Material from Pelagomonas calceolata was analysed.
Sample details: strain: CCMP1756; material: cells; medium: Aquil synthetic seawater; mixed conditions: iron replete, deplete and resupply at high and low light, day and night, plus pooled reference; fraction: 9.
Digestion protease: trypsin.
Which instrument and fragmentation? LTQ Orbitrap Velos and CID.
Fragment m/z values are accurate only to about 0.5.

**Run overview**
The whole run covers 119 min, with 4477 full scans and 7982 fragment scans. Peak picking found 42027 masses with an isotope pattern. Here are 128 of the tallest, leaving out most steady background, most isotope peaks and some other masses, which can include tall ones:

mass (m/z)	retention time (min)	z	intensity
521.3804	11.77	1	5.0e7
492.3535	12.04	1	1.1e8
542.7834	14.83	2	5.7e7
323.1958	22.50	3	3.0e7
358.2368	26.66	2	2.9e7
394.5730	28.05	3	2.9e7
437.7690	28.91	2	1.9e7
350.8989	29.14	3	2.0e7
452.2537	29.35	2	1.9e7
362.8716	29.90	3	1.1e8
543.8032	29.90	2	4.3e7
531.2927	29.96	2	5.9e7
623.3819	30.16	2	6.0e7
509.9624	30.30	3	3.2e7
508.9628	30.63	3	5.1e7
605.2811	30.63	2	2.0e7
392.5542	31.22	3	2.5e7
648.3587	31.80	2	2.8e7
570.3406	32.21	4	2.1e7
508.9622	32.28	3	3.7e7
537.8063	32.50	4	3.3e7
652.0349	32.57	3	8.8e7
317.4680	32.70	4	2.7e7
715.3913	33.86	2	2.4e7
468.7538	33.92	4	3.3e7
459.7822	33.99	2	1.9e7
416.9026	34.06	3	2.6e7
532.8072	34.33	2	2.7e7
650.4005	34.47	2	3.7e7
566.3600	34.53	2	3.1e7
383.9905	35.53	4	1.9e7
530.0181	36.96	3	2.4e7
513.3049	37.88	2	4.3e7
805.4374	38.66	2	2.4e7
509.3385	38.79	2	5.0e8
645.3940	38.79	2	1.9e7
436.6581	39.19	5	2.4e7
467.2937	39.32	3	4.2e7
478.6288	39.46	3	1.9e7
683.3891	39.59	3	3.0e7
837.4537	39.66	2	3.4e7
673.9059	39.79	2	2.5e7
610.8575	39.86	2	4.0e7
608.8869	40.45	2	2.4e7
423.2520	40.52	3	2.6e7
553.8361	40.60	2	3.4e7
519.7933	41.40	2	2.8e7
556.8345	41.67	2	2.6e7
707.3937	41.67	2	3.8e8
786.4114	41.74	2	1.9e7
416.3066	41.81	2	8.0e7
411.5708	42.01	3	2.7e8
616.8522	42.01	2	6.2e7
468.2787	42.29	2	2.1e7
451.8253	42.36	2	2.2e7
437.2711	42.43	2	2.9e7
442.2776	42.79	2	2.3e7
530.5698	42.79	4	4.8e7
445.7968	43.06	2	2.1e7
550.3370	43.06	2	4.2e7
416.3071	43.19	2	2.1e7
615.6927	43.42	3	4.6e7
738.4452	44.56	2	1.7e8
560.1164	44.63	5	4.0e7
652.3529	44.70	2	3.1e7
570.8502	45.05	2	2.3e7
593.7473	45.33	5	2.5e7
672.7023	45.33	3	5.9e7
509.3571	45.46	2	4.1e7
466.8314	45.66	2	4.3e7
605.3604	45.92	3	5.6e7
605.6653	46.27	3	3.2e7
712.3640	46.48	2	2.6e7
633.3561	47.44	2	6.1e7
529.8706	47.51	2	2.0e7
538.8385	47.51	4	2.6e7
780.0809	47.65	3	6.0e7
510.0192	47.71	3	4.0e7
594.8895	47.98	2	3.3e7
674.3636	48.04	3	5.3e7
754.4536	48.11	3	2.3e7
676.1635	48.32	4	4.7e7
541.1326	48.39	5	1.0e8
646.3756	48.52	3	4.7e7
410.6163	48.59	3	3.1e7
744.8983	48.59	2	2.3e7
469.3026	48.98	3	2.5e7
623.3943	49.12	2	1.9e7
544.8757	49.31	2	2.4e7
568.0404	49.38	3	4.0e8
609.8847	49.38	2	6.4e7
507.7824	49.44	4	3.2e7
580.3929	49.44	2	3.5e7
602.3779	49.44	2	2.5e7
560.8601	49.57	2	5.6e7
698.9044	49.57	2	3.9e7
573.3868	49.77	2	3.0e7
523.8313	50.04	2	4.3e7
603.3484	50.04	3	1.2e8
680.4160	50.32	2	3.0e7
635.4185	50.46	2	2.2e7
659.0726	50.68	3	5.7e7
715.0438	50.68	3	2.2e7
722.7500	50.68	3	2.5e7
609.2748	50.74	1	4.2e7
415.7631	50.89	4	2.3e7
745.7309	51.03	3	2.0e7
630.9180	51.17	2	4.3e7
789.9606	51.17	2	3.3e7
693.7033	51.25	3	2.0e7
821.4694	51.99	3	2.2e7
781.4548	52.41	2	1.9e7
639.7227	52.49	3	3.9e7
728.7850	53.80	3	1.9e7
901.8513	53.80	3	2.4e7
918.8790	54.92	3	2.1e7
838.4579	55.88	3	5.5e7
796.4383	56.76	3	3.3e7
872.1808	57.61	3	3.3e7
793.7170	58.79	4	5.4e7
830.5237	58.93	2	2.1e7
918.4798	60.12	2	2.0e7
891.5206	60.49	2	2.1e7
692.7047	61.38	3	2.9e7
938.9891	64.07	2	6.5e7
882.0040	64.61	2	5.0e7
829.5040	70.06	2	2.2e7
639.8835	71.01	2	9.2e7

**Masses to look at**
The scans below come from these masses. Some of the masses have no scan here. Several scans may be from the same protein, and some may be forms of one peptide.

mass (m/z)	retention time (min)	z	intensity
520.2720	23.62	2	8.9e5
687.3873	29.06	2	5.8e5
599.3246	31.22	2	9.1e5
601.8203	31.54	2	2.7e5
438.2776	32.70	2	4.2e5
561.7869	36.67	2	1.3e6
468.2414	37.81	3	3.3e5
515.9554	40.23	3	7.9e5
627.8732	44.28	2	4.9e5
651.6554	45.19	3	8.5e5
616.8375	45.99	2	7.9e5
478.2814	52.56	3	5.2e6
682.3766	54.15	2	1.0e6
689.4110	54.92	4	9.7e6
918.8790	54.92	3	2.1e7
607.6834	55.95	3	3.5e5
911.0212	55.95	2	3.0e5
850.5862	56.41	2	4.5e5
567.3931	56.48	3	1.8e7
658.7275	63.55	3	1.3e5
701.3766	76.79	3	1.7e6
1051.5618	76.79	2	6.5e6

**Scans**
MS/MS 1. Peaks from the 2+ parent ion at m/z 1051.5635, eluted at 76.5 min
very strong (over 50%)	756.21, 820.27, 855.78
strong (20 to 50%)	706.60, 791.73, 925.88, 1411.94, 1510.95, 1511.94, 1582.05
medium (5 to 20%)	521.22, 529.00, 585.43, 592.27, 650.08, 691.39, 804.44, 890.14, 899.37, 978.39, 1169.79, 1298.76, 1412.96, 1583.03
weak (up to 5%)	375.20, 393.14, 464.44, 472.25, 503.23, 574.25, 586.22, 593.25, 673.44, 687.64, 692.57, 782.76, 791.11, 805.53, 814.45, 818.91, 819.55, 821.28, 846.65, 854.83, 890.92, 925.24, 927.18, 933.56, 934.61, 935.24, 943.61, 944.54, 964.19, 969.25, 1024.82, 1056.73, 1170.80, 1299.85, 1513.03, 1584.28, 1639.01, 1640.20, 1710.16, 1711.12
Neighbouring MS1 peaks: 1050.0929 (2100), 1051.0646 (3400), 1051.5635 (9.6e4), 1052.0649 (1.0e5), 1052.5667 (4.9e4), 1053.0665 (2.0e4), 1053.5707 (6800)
Top hit: [TMT6plex]-QAGVTQEILEIVAGASASE
Probability: 0.99
Also possible: nothing close
Protein: ATP synthase gamma chain, chloroplastic (PECAL_2P14720, A0A8J2SDI0)
Ion assignments: 375.20 is y4-H2O, 393.14 is y4, 464.44 is y5, 503.23 is y6-H2O, 521.22 is y6, 585.43 is b4, 592.27 is y7, 593.25 is y7+i, 691.39 is y8, 692.57 is y8+i, 804.44 is y9, 805.53 is y9+i, 933.56 is y10, 943.61 is b7, 944.54 is b7+i, 1056.73 is b8, 1169.79 is b9, 1170.80 is b9+i, 1298.76 is b10, 1299.85 is b10+i, 1411.94 is b11, 1412.96 is b11+i, 1510.95 is b12, 1511.94 is b12+i, 1582.05 is b13, 1583.03 is b13+i, 1639.01 is b14, 1710.16 is b15, 1711.12 is b15+i

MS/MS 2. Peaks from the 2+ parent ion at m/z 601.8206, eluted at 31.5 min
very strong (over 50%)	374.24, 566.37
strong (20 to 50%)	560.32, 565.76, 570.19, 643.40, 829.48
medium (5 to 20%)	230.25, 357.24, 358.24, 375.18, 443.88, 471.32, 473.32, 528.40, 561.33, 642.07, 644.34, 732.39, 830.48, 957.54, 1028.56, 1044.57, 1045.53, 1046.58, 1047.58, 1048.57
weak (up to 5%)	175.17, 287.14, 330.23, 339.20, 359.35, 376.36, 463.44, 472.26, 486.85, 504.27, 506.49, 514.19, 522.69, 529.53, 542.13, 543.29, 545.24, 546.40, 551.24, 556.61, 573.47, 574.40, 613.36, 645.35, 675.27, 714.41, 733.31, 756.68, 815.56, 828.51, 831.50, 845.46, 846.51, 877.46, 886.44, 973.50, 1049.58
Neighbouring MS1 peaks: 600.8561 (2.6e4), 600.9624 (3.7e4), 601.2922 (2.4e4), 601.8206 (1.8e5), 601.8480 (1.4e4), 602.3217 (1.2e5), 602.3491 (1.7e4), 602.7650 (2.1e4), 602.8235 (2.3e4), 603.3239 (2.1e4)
Top hit: [TMT6plex]-GALGDADGAAR
Probability: 0.99
Also possible: nothing close
Protein: MalT-like TPR region domain-containing protein (PECAL_4P26490, A0A8J2SR51)
Ion assignments: 175.17 is y1, 287.14 is b1, 330.23 is a2, 357.24 is y4-NH3, 358.24 is b2, 359.35 is b2+i, 374.24 is y4, 375.18 is y4+i, 471.32 is b3, 528.40 is b4, 543.29 is y6-NH3, 560.32 is y6, 561.33 is y6+i, 643.40 is b5, 644.34 is b5+i, 675.27 is y7, 732.39 is y8, 733.31 is y8+i, 828.51 is y9-NH3, 829.48 is b7, 830.48 is b7+i, 845.46 is y9, 846.51 is y9+i, 886.44 is b8, 957.54 is b9, 1028.56 is b10

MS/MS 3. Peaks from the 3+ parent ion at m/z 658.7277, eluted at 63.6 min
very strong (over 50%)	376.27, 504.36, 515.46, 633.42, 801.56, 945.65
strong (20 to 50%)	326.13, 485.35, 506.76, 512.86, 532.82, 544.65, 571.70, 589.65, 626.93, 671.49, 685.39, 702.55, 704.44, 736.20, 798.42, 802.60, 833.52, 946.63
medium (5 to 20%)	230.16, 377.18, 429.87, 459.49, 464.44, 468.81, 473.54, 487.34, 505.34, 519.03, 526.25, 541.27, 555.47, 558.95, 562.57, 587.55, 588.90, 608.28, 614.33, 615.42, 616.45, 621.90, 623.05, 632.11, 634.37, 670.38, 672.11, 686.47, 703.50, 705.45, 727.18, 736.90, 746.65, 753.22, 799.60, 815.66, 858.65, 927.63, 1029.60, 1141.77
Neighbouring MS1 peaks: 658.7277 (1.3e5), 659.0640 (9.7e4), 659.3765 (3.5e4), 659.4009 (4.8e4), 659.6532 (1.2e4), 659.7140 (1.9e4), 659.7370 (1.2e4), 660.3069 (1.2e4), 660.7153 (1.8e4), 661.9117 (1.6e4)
Top hit: [TMT6plex]-IVLFVGSPVEAEQK[TMT6plex]
Probability: 0.99
Also possible: nothing close
Protein: 26S proteasome regulatory subunit RPN10 (PCAL00307_LOCUS14392, A0A7S4A015)
Ion assignments: 376.27 is y1, 377.18 is y1+i, 464.44 is b7-H2O²⁺, 473.54 is b7²⁺, 487.34 is y2-NH3, 504.36 is y2, 505.34 is y2+i, 512.86 is b8-H2O²⁺, 515.46 is y7²⁺, 555.47 is b3, 558.95 is y8²⁺, 562.57 is b9-H2O²⁺, 571.70 is b9²⁺, 587.55 is y9²⁺, 626.93 is b10-H2O²⁺, 633.42 is y3, 634.37 is y3+i, 671.49 is b11²⁺, 702.55 is b4, 703.50 is b4+i, 704.44 is y4, 705.45 is y4+i, 736.20 is b12²⁺, 801.56 is b5, 802.60 is b5+i, 833.52 is y5, 858.65 is b6, 927.63 is b7-H2O, 945.65 is b7, 946.63 is b7+i, 1029.60 is y7, 1141.77 is b9

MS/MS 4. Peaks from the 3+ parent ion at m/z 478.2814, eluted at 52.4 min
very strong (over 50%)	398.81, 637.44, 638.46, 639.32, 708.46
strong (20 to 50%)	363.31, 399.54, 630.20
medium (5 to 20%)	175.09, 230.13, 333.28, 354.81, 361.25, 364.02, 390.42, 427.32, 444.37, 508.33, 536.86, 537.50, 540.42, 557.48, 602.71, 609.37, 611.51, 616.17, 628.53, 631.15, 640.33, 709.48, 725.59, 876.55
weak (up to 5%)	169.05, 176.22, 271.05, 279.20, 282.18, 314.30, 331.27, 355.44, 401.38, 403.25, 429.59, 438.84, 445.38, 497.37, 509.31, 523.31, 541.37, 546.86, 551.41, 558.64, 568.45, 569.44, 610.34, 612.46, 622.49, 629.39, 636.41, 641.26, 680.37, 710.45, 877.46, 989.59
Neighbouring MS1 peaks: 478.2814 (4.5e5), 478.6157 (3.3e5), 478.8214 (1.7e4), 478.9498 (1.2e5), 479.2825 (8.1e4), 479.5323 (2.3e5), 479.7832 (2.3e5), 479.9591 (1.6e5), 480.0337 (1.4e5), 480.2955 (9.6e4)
Top hit: [TMT6plex]-MFEAPALLRR
Probability: 0.99
Also possible: nothing close
Protein: Ribosomal protein S4/S9 N-terminal domain-containing protein (PECAL_6P05820, A0A8J2X4I7)
Ion assignments: 175.09 is y1, 314.30 is y2-NH3, 331.27 is y2, 333.28 is a1, 361.25 is b1, 363.31 is y6²⁺, 398.81 is y7²⁺, 403.25 is b5²⁺, 427.32 is y3-NH3, 438.84 is b6²⁺, 444.37 is y3, 445.38 is y3+i, 508.33 is b2, 509.31 is b2+i, 536.86 is y9²⁺, 540.42 is y4-NH3, 541.37 is y4-NH3+i, 557.48 is y4, 558.64 is y4+i, 609.37 is a3, 611.51 is y5-NH3, 612.46 is y5-NH3+i, 628.53 is y5, 629.39 is y5+i, 630.20 is b9²⁺, 637.44 is b3, 708.46 is b4, 709.48 is b4+i, 725.59 is y6, 876.55 is b6, 877.46 is b6+i, 989.59 is b7

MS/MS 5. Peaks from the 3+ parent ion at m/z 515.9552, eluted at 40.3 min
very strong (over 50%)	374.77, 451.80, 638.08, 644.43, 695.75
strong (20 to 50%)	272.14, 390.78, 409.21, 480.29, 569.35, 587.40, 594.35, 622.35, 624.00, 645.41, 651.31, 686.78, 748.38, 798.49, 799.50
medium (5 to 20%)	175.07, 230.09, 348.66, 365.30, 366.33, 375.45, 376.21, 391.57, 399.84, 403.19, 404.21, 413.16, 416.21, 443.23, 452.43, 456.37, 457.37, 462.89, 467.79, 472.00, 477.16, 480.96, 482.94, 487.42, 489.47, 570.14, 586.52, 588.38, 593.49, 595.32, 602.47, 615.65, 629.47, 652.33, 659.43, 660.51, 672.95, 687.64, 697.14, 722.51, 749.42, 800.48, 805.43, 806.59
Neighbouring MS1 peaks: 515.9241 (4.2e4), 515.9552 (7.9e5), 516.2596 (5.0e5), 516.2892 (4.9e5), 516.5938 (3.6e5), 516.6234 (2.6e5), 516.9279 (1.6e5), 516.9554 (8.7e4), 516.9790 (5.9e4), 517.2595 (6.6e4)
Top hit: [TMT6plex]-LLMGPGPGNAHPR
Probability: 0.99
Also possible: nothing close
Protein: alanine--glyoxylate transaminase (PCAL00307_LOCUS20470, A0A7S4A675)
Ion assignments: 175.07 is y1, 272.14 is y2, 374.77 is y7²⁺, 390.78 is b6-H2O²⁺, 399.84 is b6²⁺, 403.19 is y8²⁺, 409.21 is y3, 451.80 is y9²⁺, 456.37 is b2, 457.37 is b2+i, 467.79 is b8-H2O²⁺, 480.29 is y4, 569.35 is b10²⁺ or b3-H2O, 587.40 is b3, 588.38 is b3+i, 594.35 is y5, 595.32 is y5+i, 602.47 is y12²⁺, 638.08 is b11²⁺, 644.43 is b4, 645.41 is b4+i, 651.31 is y6, 652.33 is y6+i, 748.38 is y7, 749.42 is y7+i, 798.49 is b6, 799.50 is b6+i, 805.43 is y8, 806.59 is y8+i

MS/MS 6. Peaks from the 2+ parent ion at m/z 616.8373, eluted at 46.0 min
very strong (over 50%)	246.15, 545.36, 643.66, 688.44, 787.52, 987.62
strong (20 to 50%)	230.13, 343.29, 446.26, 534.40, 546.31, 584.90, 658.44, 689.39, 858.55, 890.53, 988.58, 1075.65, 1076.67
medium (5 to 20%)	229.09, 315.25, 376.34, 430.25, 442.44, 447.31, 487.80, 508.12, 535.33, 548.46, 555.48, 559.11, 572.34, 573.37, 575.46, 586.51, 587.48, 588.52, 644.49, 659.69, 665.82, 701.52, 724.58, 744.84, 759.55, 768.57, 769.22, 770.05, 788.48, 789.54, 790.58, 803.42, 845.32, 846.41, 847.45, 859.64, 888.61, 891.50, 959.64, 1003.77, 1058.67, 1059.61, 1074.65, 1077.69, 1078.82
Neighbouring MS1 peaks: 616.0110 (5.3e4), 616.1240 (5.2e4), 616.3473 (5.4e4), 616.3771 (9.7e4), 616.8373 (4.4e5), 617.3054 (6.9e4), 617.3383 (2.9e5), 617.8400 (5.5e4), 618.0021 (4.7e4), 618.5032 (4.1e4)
Top hit: [TMT6plex]-ISDLEAEAR
Probability: 0.99
Also possible: nothing close
Protein: Uncharacterized protein (PECAL_1P32800, A0A8J2SAS7)
Ion assignments: 246.15 is y2, 315.25 is a1, 343.29 is b1, 430.25 is b2, 446.26 is y4, 447.31 is y4+i, 545.36 is b3, 546.31 is b3+i, 575.46 is y5, 658.44 is b4, 688.44 is y6, 689.39 is y6+i, 787.52 is b5, 788.48 is b5+i, 803.42 is y7, 858.55 is b6, 859.64 is b6+i, 890.53 is y8, 891.50 is y8+i, 959.64 is a7, 987.62 is b7, 988.58 is b7+i, 1058.67 is b8, 1059.61 is b8+i

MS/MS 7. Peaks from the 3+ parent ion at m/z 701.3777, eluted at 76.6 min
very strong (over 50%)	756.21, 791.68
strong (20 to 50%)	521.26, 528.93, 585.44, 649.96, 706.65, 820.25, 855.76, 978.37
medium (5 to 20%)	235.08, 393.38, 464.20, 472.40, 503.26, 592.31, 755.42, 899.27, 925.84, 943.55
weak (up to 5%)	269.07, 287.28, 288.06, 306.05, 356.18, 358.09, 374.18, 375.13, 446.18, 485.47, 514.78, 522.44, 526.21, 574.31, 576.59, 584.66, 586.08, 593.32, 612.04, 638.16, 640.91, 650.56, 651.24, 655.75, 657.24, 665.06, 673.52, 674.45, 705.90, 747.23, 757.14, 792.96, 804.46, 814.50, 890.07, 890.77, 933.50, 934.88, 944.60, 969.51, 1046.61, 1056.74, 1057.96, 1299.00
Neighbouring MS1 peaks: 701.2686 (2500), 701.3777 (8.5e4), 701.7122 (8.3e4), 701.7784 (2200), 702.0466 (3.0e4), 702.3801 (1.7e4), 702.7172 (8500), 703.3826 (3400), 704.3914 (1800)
Same neutral mass as scan 1, at another charge and at about the same time. The peaks in common include scan 1's b4, b7, b8, y5, y6, y7, y9 and y10.
Top hit: [TMT6plex]-QAGVTQEILEIVAGASASE
Probability: 0.99
Also possible: nothing close
Protein: ATP synthase gamma chain, chloroplastic (PECAL_2P14720, A0A8J2SDI0)
Ion assignments: 235.08 is y2, 446.18 is y5-H2O, 464.20 is y5, 472.40 is b7²⁺, 503.26 is y6-H2O, 514.78 is y11-H2O²⁺, 521.26 is y6, 522.44 is y6+i, 528.93 is b8²⁺, 574.31 is y7-H2O, 585.44 is b4, 592.31 is y7, 593.32 is y7+i, 640.91 is b10-H2O²⁺, 649.96 is b10²⁺, 706.65 is b11²⁺, 756.21 is b12²⁺, 791.68 is b13²⁺, 804.46 is y9, 814.50 is b6, 820.25 is b14²⁺, 855.76 is b15²⁺, 899.27 is b16²⁺, 925.84 is b17-H2O²⁺, 933.50 is y10, 943.55 is b7, 944.60 is b7+i, 978.37 is b18²⁺, 1046.61 is y11, 1056.74 is b8

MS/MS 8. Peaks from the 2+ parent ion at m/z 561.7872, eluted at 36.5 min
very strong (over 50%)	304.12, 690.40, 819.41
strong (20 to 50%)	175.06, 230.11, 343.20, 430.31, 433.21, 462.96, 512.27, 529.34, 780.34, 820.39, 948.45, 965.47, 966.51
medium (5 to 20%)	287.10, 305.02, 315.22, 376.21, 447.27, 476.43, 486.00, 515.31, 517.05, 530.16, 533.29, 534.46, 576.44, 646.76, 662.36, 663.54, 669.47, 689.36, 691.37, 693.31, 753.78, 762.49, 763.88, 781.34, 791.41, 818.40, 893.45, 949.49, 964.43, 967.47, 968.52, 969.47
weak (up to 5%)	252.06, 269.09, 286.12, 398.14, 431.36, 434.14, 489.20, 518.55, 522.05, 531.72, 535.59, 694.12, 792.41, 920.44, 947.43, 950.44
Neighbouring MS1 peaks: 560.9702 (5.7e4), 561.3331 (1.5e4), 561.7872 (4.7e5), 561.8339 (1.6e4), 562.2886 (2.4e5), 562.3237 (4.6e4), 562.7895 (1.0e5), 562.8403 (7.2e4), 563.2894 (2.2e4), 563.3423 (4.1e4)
Top hit: [TMT6plex]-ISMEEER
Probability: 0.90
Also possible: nothing close
Protein: 26S proteasome regulatory subunit RPN10 (PCAL00307_LOCUS14392, A0A7S4A015)
Ion assignments: 175.06 is y1, 286.12 is y2-H2O, 287.10 is y2-NH3, 304.12 is y2, 315.22 is a1, 343.20 is b1, 430.31 is b2, 431.36 is b2+i, 433.21 is y3, 434.14 is y3+i, 533.29 is a3, 662.36 is a4, 690.40 is b4, 691.37 is b4+i, 693.31 is y5, 780.34 is y6, 781.34 is y6+i, 791.41 is a5, 819.41 is b5, 820.39 is b5+i, 920.44 is a6, 948.45 is b6, 949.49 is b6+i

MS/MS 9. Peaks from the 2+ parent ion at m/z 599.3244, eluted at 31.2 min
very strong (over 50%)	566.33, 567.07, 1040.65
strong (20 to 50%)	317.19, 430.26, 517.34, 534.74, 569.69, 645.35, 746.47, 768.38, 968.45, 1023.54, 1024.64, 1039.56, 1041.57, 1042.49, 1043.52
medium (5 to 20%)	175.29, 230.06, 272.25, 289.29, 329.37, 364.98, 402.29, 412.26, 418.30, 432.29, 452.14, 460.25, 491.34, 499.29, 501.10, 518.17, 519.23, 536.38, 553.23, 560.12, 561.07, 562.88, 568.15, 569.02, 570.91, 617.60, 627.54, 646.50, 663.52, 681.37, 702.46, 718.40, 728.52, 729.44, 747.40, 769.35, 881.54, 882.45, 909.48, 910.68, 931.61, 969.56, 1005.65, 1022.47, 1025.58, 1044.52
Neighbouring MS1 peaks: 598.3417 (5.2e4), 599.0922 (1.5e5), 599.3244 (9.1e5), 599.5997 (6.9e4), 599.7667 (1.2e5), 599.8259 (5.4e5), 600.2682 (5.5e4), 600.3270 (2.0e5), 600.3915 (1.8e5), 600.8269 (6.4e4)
Top hit: [TMT6plex]-SLSQTYNR
Probability: 0.99
Also possible: nothing close
Protein: ATP synthase gamma chain, chloroplastic (PECAL_2P14720, A0A8J2SDI0)
Ion assignments: 175.29 is y1, 289.29 is a1 or y2, 317.19 is b1, 402.29 is a2, 412.26 is b2-H2O, 430.26 is b2, 452.14 is y3, 499.29 is b3-H2O, 517.34 is b3, 518.17 is b3+i, 536.38 is y4-NH3, 553.23 is y4, 645.35 is b4, 646.50 is b4+i, 681.37 is y5, 718.40 is a5, 728.52 is b5-H2O, 746.47 is b5, 747.40 is b5+i, 768.38 is y6, 769.35 is y6+i, 881.54 is y7, 882.45 is y7+i, 909.48 is b6, 1005.65 is b7-H2O, 1023.54 is b7, 1024.64 is b7+i

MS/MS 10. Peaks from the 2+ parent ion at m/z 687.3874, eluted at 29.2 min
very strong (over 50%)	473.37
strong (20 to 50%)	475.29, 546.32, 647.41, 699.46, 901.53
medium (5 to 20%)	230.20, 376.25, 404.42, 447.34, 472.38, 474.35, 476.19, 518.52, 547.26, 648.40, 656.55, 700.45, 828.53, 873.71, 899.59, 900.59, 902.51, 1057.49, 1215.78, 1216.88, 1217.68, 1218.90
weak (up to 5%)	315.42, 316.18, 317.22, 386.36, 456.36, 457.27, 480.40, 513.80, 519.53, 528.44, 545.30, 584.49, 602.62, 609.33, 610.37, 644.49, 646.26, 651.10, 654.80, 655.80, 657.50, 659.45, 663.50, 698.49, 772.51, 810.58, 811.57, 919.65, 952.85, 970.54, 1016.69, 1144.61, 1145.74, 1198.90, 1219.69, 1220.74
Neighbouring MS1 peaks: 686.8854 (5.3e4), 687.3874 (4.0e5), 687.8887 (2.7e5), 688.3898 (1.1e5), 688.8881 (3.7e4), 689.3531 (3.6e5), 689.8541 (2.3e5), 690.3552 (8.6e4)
Top hit: [TMT6plex]-SSAAEPEPK[TMT6plex]
Probability: 0.99
Also possible: nothing close
Protein: Uncharacterized protein (PECAL_1P27240, A0A8J2SCW0)
Ion assignments: 317.22 is b1, 376.25 is a2 or y1, 386.36 is b2-H2O, 404.42 is b2, 447.34 is a3, 456.36 is y2-NH3, 473.37 is y2, 474.35 is y2+i, 475.29 is b3, 476.19 is b3+i, 528.44 is b4-H2O, 546.32 is b4, 547.26 is b4+i, 584.49 is y3-H2O, 647.41 is a5, 699.46 is y4, 700.45 is y4+i, 772.51 is b6, 810.58 is y5-H2O, 828.53 is y5, 899.59 is y6, 900.59 is y6+i, 901.53 is b7, 902.51 is b7+i

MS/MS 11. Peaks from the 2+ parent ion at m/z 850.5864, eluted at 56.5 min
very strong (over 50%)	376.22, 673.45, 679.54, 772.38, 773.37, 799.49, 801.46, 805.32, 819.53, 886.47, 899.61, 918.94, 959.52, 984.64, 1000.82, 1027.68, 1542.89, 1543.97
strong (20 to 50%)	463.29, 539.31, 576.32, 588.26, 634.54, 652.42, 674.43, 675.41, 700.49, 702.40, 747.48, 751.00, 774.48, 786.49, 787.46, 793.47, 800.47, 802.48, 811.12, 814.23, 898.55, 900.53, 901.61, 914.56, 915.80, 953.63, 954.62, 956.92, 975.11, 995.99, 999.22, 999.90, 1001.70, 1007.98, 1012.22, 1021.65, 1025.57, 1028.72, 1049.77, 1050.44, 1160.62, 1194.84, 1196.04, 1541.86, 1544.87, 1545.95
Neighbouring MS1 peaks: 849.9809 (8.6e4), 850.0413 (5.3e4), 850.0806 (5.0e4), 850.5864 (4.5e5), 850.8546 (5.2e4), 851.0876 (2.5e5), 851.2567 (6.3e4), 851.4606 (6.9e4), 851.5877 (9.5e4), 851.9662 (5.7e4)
Top hit: [TMT6plex]-LK[TMT6plex]TLLPLSK[TMT6plex]
Probability: 0.99
Also possible: nothing close
Protein: ATP synthase gamma chain, chloroplastic (PECAL_2P14720, A0A8J2SDI0)
Ion assignments: 376.22 is y1, 463.29 is y2, 576.32 is y3, 673.45 is y4, 674.43 is y4+i, 679.54 is y8²⁺, 700.49 is b2, 786.49 is y5, 801.46 is b3, 802.48 is b3+i, 899.61 is y6, 914.56 is b4, 1027.68 is b5, 1028.72 is b5+i

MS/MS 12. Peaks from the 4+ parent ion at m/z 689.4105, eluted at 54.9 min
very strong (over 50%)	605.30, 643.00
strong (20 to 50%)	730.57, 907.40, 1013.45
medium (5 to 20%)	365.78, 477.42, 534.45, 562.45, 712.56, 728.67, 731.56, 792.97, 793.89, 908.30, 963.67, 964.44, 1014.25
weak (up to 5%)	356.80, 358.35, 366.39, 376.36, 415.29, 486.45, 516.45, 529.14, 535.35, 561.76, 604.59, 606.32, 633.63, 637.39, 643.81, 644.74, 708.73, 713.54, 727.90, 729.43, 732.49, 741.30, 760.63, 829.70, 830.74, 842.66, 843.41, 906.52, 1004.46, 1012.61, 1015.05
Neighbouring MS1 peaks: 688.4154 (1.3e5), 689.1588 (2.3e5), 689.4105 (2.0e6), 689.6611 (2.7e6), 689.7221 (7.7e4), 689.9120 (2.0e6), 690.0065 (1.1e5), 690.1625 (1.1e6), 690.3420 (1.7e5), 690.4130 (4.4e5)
Top hit: [TMT6plex]-K[TMT6plex]QELEAQGIEVEIVPVGTK[TMT6plex]
Probability: 0.99
Also possible: nothing close
Protein: ATP synthase gamma chain, chloroplastic (PECAL_2P14720, A0A8J2SDI0)
Ion assignments: 365.78 is y5²⁺, 376.36 is y1, 477.42 is y2, 534.45 is y3, 535.35 is y3+i, 633.63 is y4, 712.56 is y5-H2O, 728.67 is b9²⁺, 730.57 is y5, 731.56 is y5+i, 792.97 is b10²⁺, 842.66 is b11²⁺, 907.40 is b12²⁺, 963.67 is b13²⁺, 1013.45 is b14²⁺

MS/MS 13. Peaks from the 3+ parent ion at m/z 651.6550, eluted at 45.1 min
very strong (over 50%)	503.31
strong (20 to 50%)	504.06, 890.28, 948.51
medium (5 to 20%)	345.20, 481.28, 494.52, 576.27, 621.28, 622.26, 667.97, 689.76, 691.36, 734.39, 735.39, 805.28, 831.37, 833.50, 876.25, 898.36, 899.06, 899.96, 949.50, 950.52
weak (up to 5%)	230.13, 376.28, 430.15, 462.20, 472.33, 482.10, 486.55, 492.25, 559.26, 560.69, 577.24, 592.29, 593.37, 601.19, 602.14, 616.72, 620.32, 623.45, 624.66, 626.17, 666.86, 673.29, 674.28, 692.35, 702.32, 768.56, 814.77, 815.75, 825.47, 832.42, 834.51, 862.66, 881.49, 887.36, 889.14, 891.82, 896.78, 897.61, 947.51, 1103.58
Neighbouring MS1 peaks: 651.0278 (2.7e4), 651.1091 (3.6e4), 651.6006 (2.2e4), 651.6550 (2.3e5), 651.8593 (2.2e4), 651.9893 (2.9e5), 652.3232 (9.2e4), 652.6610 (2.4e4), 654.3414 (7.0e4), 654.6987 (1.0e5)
Top hit: [TMT6plex]-DFELVDTGRDNTGER
Probability: 0.99
Also possible: nothing close
Protein: Endonuclease/exonuclease/phosphatase domain-containing protein (PECAL_3P03380, A0A8J2WWN4)
Ion assignments: 345.20 is b1, 462.20 is y4, 492.25 is b2, 494.52 is y9-H2O²⁺, 503.31 is y9²⁺, 559.26 is y5-NH3, 576.27 is y5, 577.24 is y5+i, 593.37 is a3, 621.28 is b3, 622.26 is b3+i, 666.86 is y12²⁺, 673.29 is y6-H2O, 674.28 is y6-NH3, 689.76 is b10²⁺, 691.36 is y6, 692.35 is y6+i, 734.39 is b4, 735.39 is b4+i, 805.28 is y14²⁺, 825.47 is b13²⁺, 833.50 is b5, 834.51 is b5+i, 890.28 is b14²⁺, 948.51 is b6, 949.50 is b6+i

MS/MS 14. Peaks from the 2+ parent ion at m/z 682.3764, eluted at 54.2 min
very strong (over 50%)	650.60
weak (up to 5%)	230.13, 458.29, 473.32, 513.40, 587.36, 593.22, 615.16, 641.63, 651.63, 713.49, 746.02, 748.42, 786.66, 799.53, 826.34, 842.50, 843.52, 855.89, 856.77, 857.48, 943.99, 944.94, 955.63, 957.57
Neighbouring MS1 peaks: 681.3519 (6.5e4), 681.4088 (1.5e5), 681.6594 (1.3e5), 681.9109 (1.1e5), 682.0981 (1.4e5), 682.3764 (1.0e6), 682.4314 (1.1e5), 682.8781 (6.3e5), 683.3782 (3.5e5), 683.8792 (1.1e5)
Top hit: [TMT6plex]-LGLAEELSM[Oxidation]R
Probability: 0.90
Also possible: nothing close
Protein: Arginine kinase (PECAL_2P14580, A0A8J2WWC0)
Ion assignments: 713.49 is b5, 842.50 is b6, 843.52 is b6+i, 955.63 is b7

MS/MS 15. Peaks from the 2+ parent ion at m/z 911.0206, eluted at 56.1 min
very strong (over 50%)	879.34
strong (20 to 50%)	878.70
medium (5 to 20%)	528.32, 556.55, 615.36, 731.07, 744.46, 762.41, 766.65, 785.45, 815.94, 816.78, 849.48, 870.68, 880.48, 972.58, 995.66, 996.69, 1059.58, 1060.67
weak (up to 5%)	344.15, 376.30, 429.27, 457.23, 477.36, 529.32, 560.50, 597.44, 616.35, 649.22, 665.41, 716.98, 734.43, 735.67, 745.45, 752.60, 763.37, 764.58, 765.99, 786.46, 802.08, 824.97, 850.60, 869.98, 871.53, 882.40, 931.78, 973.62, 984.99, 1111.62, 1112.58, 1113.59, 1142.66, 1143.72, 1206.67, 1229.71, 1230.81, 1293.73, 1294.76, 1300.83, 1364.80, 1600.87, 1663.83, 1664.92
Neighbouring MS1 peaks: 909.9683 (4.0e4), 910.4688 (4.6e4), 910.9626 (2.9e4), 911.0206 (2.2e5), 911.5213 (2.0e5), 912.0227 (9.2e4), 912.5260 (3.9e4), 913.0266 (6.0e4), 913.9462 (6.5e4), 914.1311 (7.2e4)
Top hit: [TMT6plex]-NLASFPLPGAM[Oxidation]TK[TMT6plex]
Probability: 0.98
Also possible: nothing close
Protein: Arginine kinase (PECAL_2P14580, A0A8J2WWC0)
Ion assignments: 344.15 is b1, 376.30 is y1, 429.27 is a2, 457.23 is b2, 477.36 is y2, 528.32 is b3, 529.32 is b3+i, 597.44 is b4-H2O, 615.36 is b4, 616.35 is b4+i, 744.46 is b5-H2O, 762.41 is b5, 763.37 is b5+i, 849.48 is y6, 850.60 is y6+i, 972.58 is b7, 973.62 is b7+i, 1059.58 is y8, 1060.67 is y8+i, 1206.67 is y9, 1293.73 is y10, 1294.76 is y10+i

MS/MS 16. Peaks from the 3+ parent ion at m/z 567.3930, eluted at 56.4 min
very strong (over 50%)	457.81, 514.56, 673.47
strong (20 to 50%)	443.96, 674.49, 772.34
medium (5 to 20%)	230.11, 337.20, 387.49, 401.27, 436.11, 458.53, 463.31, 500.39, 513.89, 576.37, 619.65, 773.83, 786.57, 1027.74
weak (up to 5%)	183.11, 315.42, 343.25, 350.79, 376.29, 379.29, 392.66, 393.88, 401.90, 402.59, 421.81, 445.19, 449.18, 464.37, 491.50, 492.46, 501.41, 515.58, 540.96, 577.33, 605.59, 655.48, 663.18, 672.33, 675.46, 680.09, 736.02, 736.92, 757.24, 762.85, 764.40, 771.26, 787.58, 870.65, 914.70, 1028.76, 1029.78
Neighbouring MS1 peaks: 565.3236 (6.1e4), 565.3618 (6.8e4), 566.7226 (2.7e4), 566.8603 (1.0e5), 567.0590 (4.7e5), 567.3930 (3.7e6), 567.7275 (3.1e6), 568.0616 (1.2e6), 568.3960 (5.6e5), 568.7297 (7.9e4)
The same neutral mass as scan 11, at another charge and at about the same time. Recurring here: that scan's b4, b5, y1, y2, y3, y4 and y5.
Top hit: [TMT6plex]-LK[TMT6plex]TLLPLSK[TMT6plex]
Probability: 0.99
Also possible: nothing close
Protein: ATP synthase gamma chain, chloroplastic (PECAL_2P14720, A0A8J2SDI0)
Ion assignments: 337.20 is y4²⁺, 343.25 is b1, 350.79 is b2²⁺, 376.29 is y1, 401.27 is b3²⁺, 457.81 is b4²⁺, 463.31 is y2, 464.37 is y2+i, 514.56 is b5²⁺, 576.37 is y3, 577.33 is y3+i, 619.65 is b7²⁺, 663.18 is b8²⁺, 673.47 is y4, 674.49 is y4+i, 786.57 is y5, 787.58 is y5+i, 914.70 is b4, 1027.74 is b5, 1028.76 is b5+i

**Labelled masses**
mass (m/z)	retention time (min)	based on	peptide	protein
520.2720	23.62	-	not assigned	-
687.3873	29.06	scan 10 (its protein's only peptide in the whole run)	[TMT6plex]-SSAAEPEPK[TMT6plex]	Uncharacterized protein (A0A8J2SCW0) (rests on one peptide)
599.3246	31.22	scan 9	[TMT6plex]-SLSQTYNR	ATP synthase gamma chain, chloroplastic (A0A8J2SDI0)
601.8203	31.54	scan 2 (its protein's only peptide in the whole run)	[TMT6plex]-GALGDADGAAR	MalT-like TPR region domain-containing protein (A0A8J2SR51) (rests on one peptide)
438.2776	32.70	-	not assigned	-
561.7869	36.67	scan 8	[TMT6plex]-ISMEEER	26S proteasome regulatory subunit RPN10 (A0A7S4A015)
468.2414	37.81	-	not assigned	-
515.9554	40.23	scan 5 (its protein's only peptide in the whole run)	[TMT6plex]-LLMGPGPGNAHPR	alanine--glyoxylate transaminase (A0A7S4A675) (rests on one peptide)
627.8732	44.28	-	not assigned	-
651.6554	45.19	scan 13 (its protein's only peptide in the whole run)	[TMT6plex]-DFELVDTGRDNTGER	Endonuclease/exonuclease/phosphatase domain-containing protein (A0A8J2WWN4) (rests on one peptide)
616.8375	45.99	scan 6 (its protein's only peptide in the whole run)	[TMT6plex]-ISDLEAEAR	Uncharacterized protein (A0A8J2SAS7) (rests on one peptide)
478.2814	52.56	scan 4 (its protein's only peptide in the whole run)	[TMT6plex]-MFEAPALLRR	Ribosomal protein S4/S9 N-terminal domain-containing protein (A0A8J2X4I7) (rests on one peptide)
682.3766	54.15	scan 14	[TMT6plex]-LGLAEELSM[Oxidation]R	Arginine kinase (A0A8J2WWC0)
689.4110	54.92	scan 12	[TMT6plex]-K[TMT6plex]QELEAQGIEVEIVPVGTK[TMT6plex]	ATP synthase gamma chain, chloroplastic (A0A8J2SDI0)
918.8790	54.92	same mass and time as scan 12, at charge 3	[TMT6plex]-K[TMT6plex]QELEAQGIEVEIVPVGTK[TMT6plex]	ATP synthase gamma chain, chloroplastic (A0A8J2SDI0)
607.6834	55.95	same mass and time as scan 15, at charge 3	[TMT6plex]-NLASFPLPGAM[Oxidation]TK[TMT6plex]	Arginine kinase (A0A8J2WWC0)
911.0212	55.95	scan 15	[TMT6plex]-NLASFPLPGAM[Oxidation]TK[TMT6plex]	Arginine kinase (A0A8J2WWC0)
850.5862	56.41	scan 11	[TMT6plex]-LK[TMT6plex]TLLPLSK[TMT6plex]	ATP synthase gamma chain, chloroplastic (A0A8J2SDI0)
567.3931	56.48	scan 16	[TMT6plex]-LK[TMT6plex]TLLPLSK[TMT6plex]	ATP synthase gamma chain, chloroplastic (A0A8J2SDI0)
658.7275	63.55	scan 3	[TMT6plex]-IVLFVGSPVEAEQK[TMT6plex]	26S proteasome regulatory subunit RPN10 (A0A7S4A015)
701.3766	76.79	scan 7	[TMT6plex]-QAGVTQEILEIVAGASASE	ATP synthase gamma chain, chloroplastic (A0A8J2SDI0)
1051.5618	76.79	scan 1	[TMT6plex]-QAGVTQEILEIVAGASASE	ATP synthase gamma chain, chloroplastic (A0A8J2SDI0)

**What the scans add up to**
- Scans 1, 7, 9, 11, 12 and 16: 4 peptides of ATP synthase gamma chain, chloroplastic (PECAL_2P14720, A0A8J2SDI0). These scans cover residues 135-153, 216-224, 317-324 and 327-345 of its 345 residues.
- Scans 3 and 8: 2 peptides of 26S proteasome regulatory subunit RPN10 (PCAL00307_LOCUS14392, A0A7S4A015). These scans cover residues 114-127 and 238-244 of its 407 residues.
- Scans 14 and 15: 2 peptides of Arginine kinase (PECAL_2P14580, A0A8J2WWC0). These scans cover residues 114-123 and 129-141 of its 378 residues.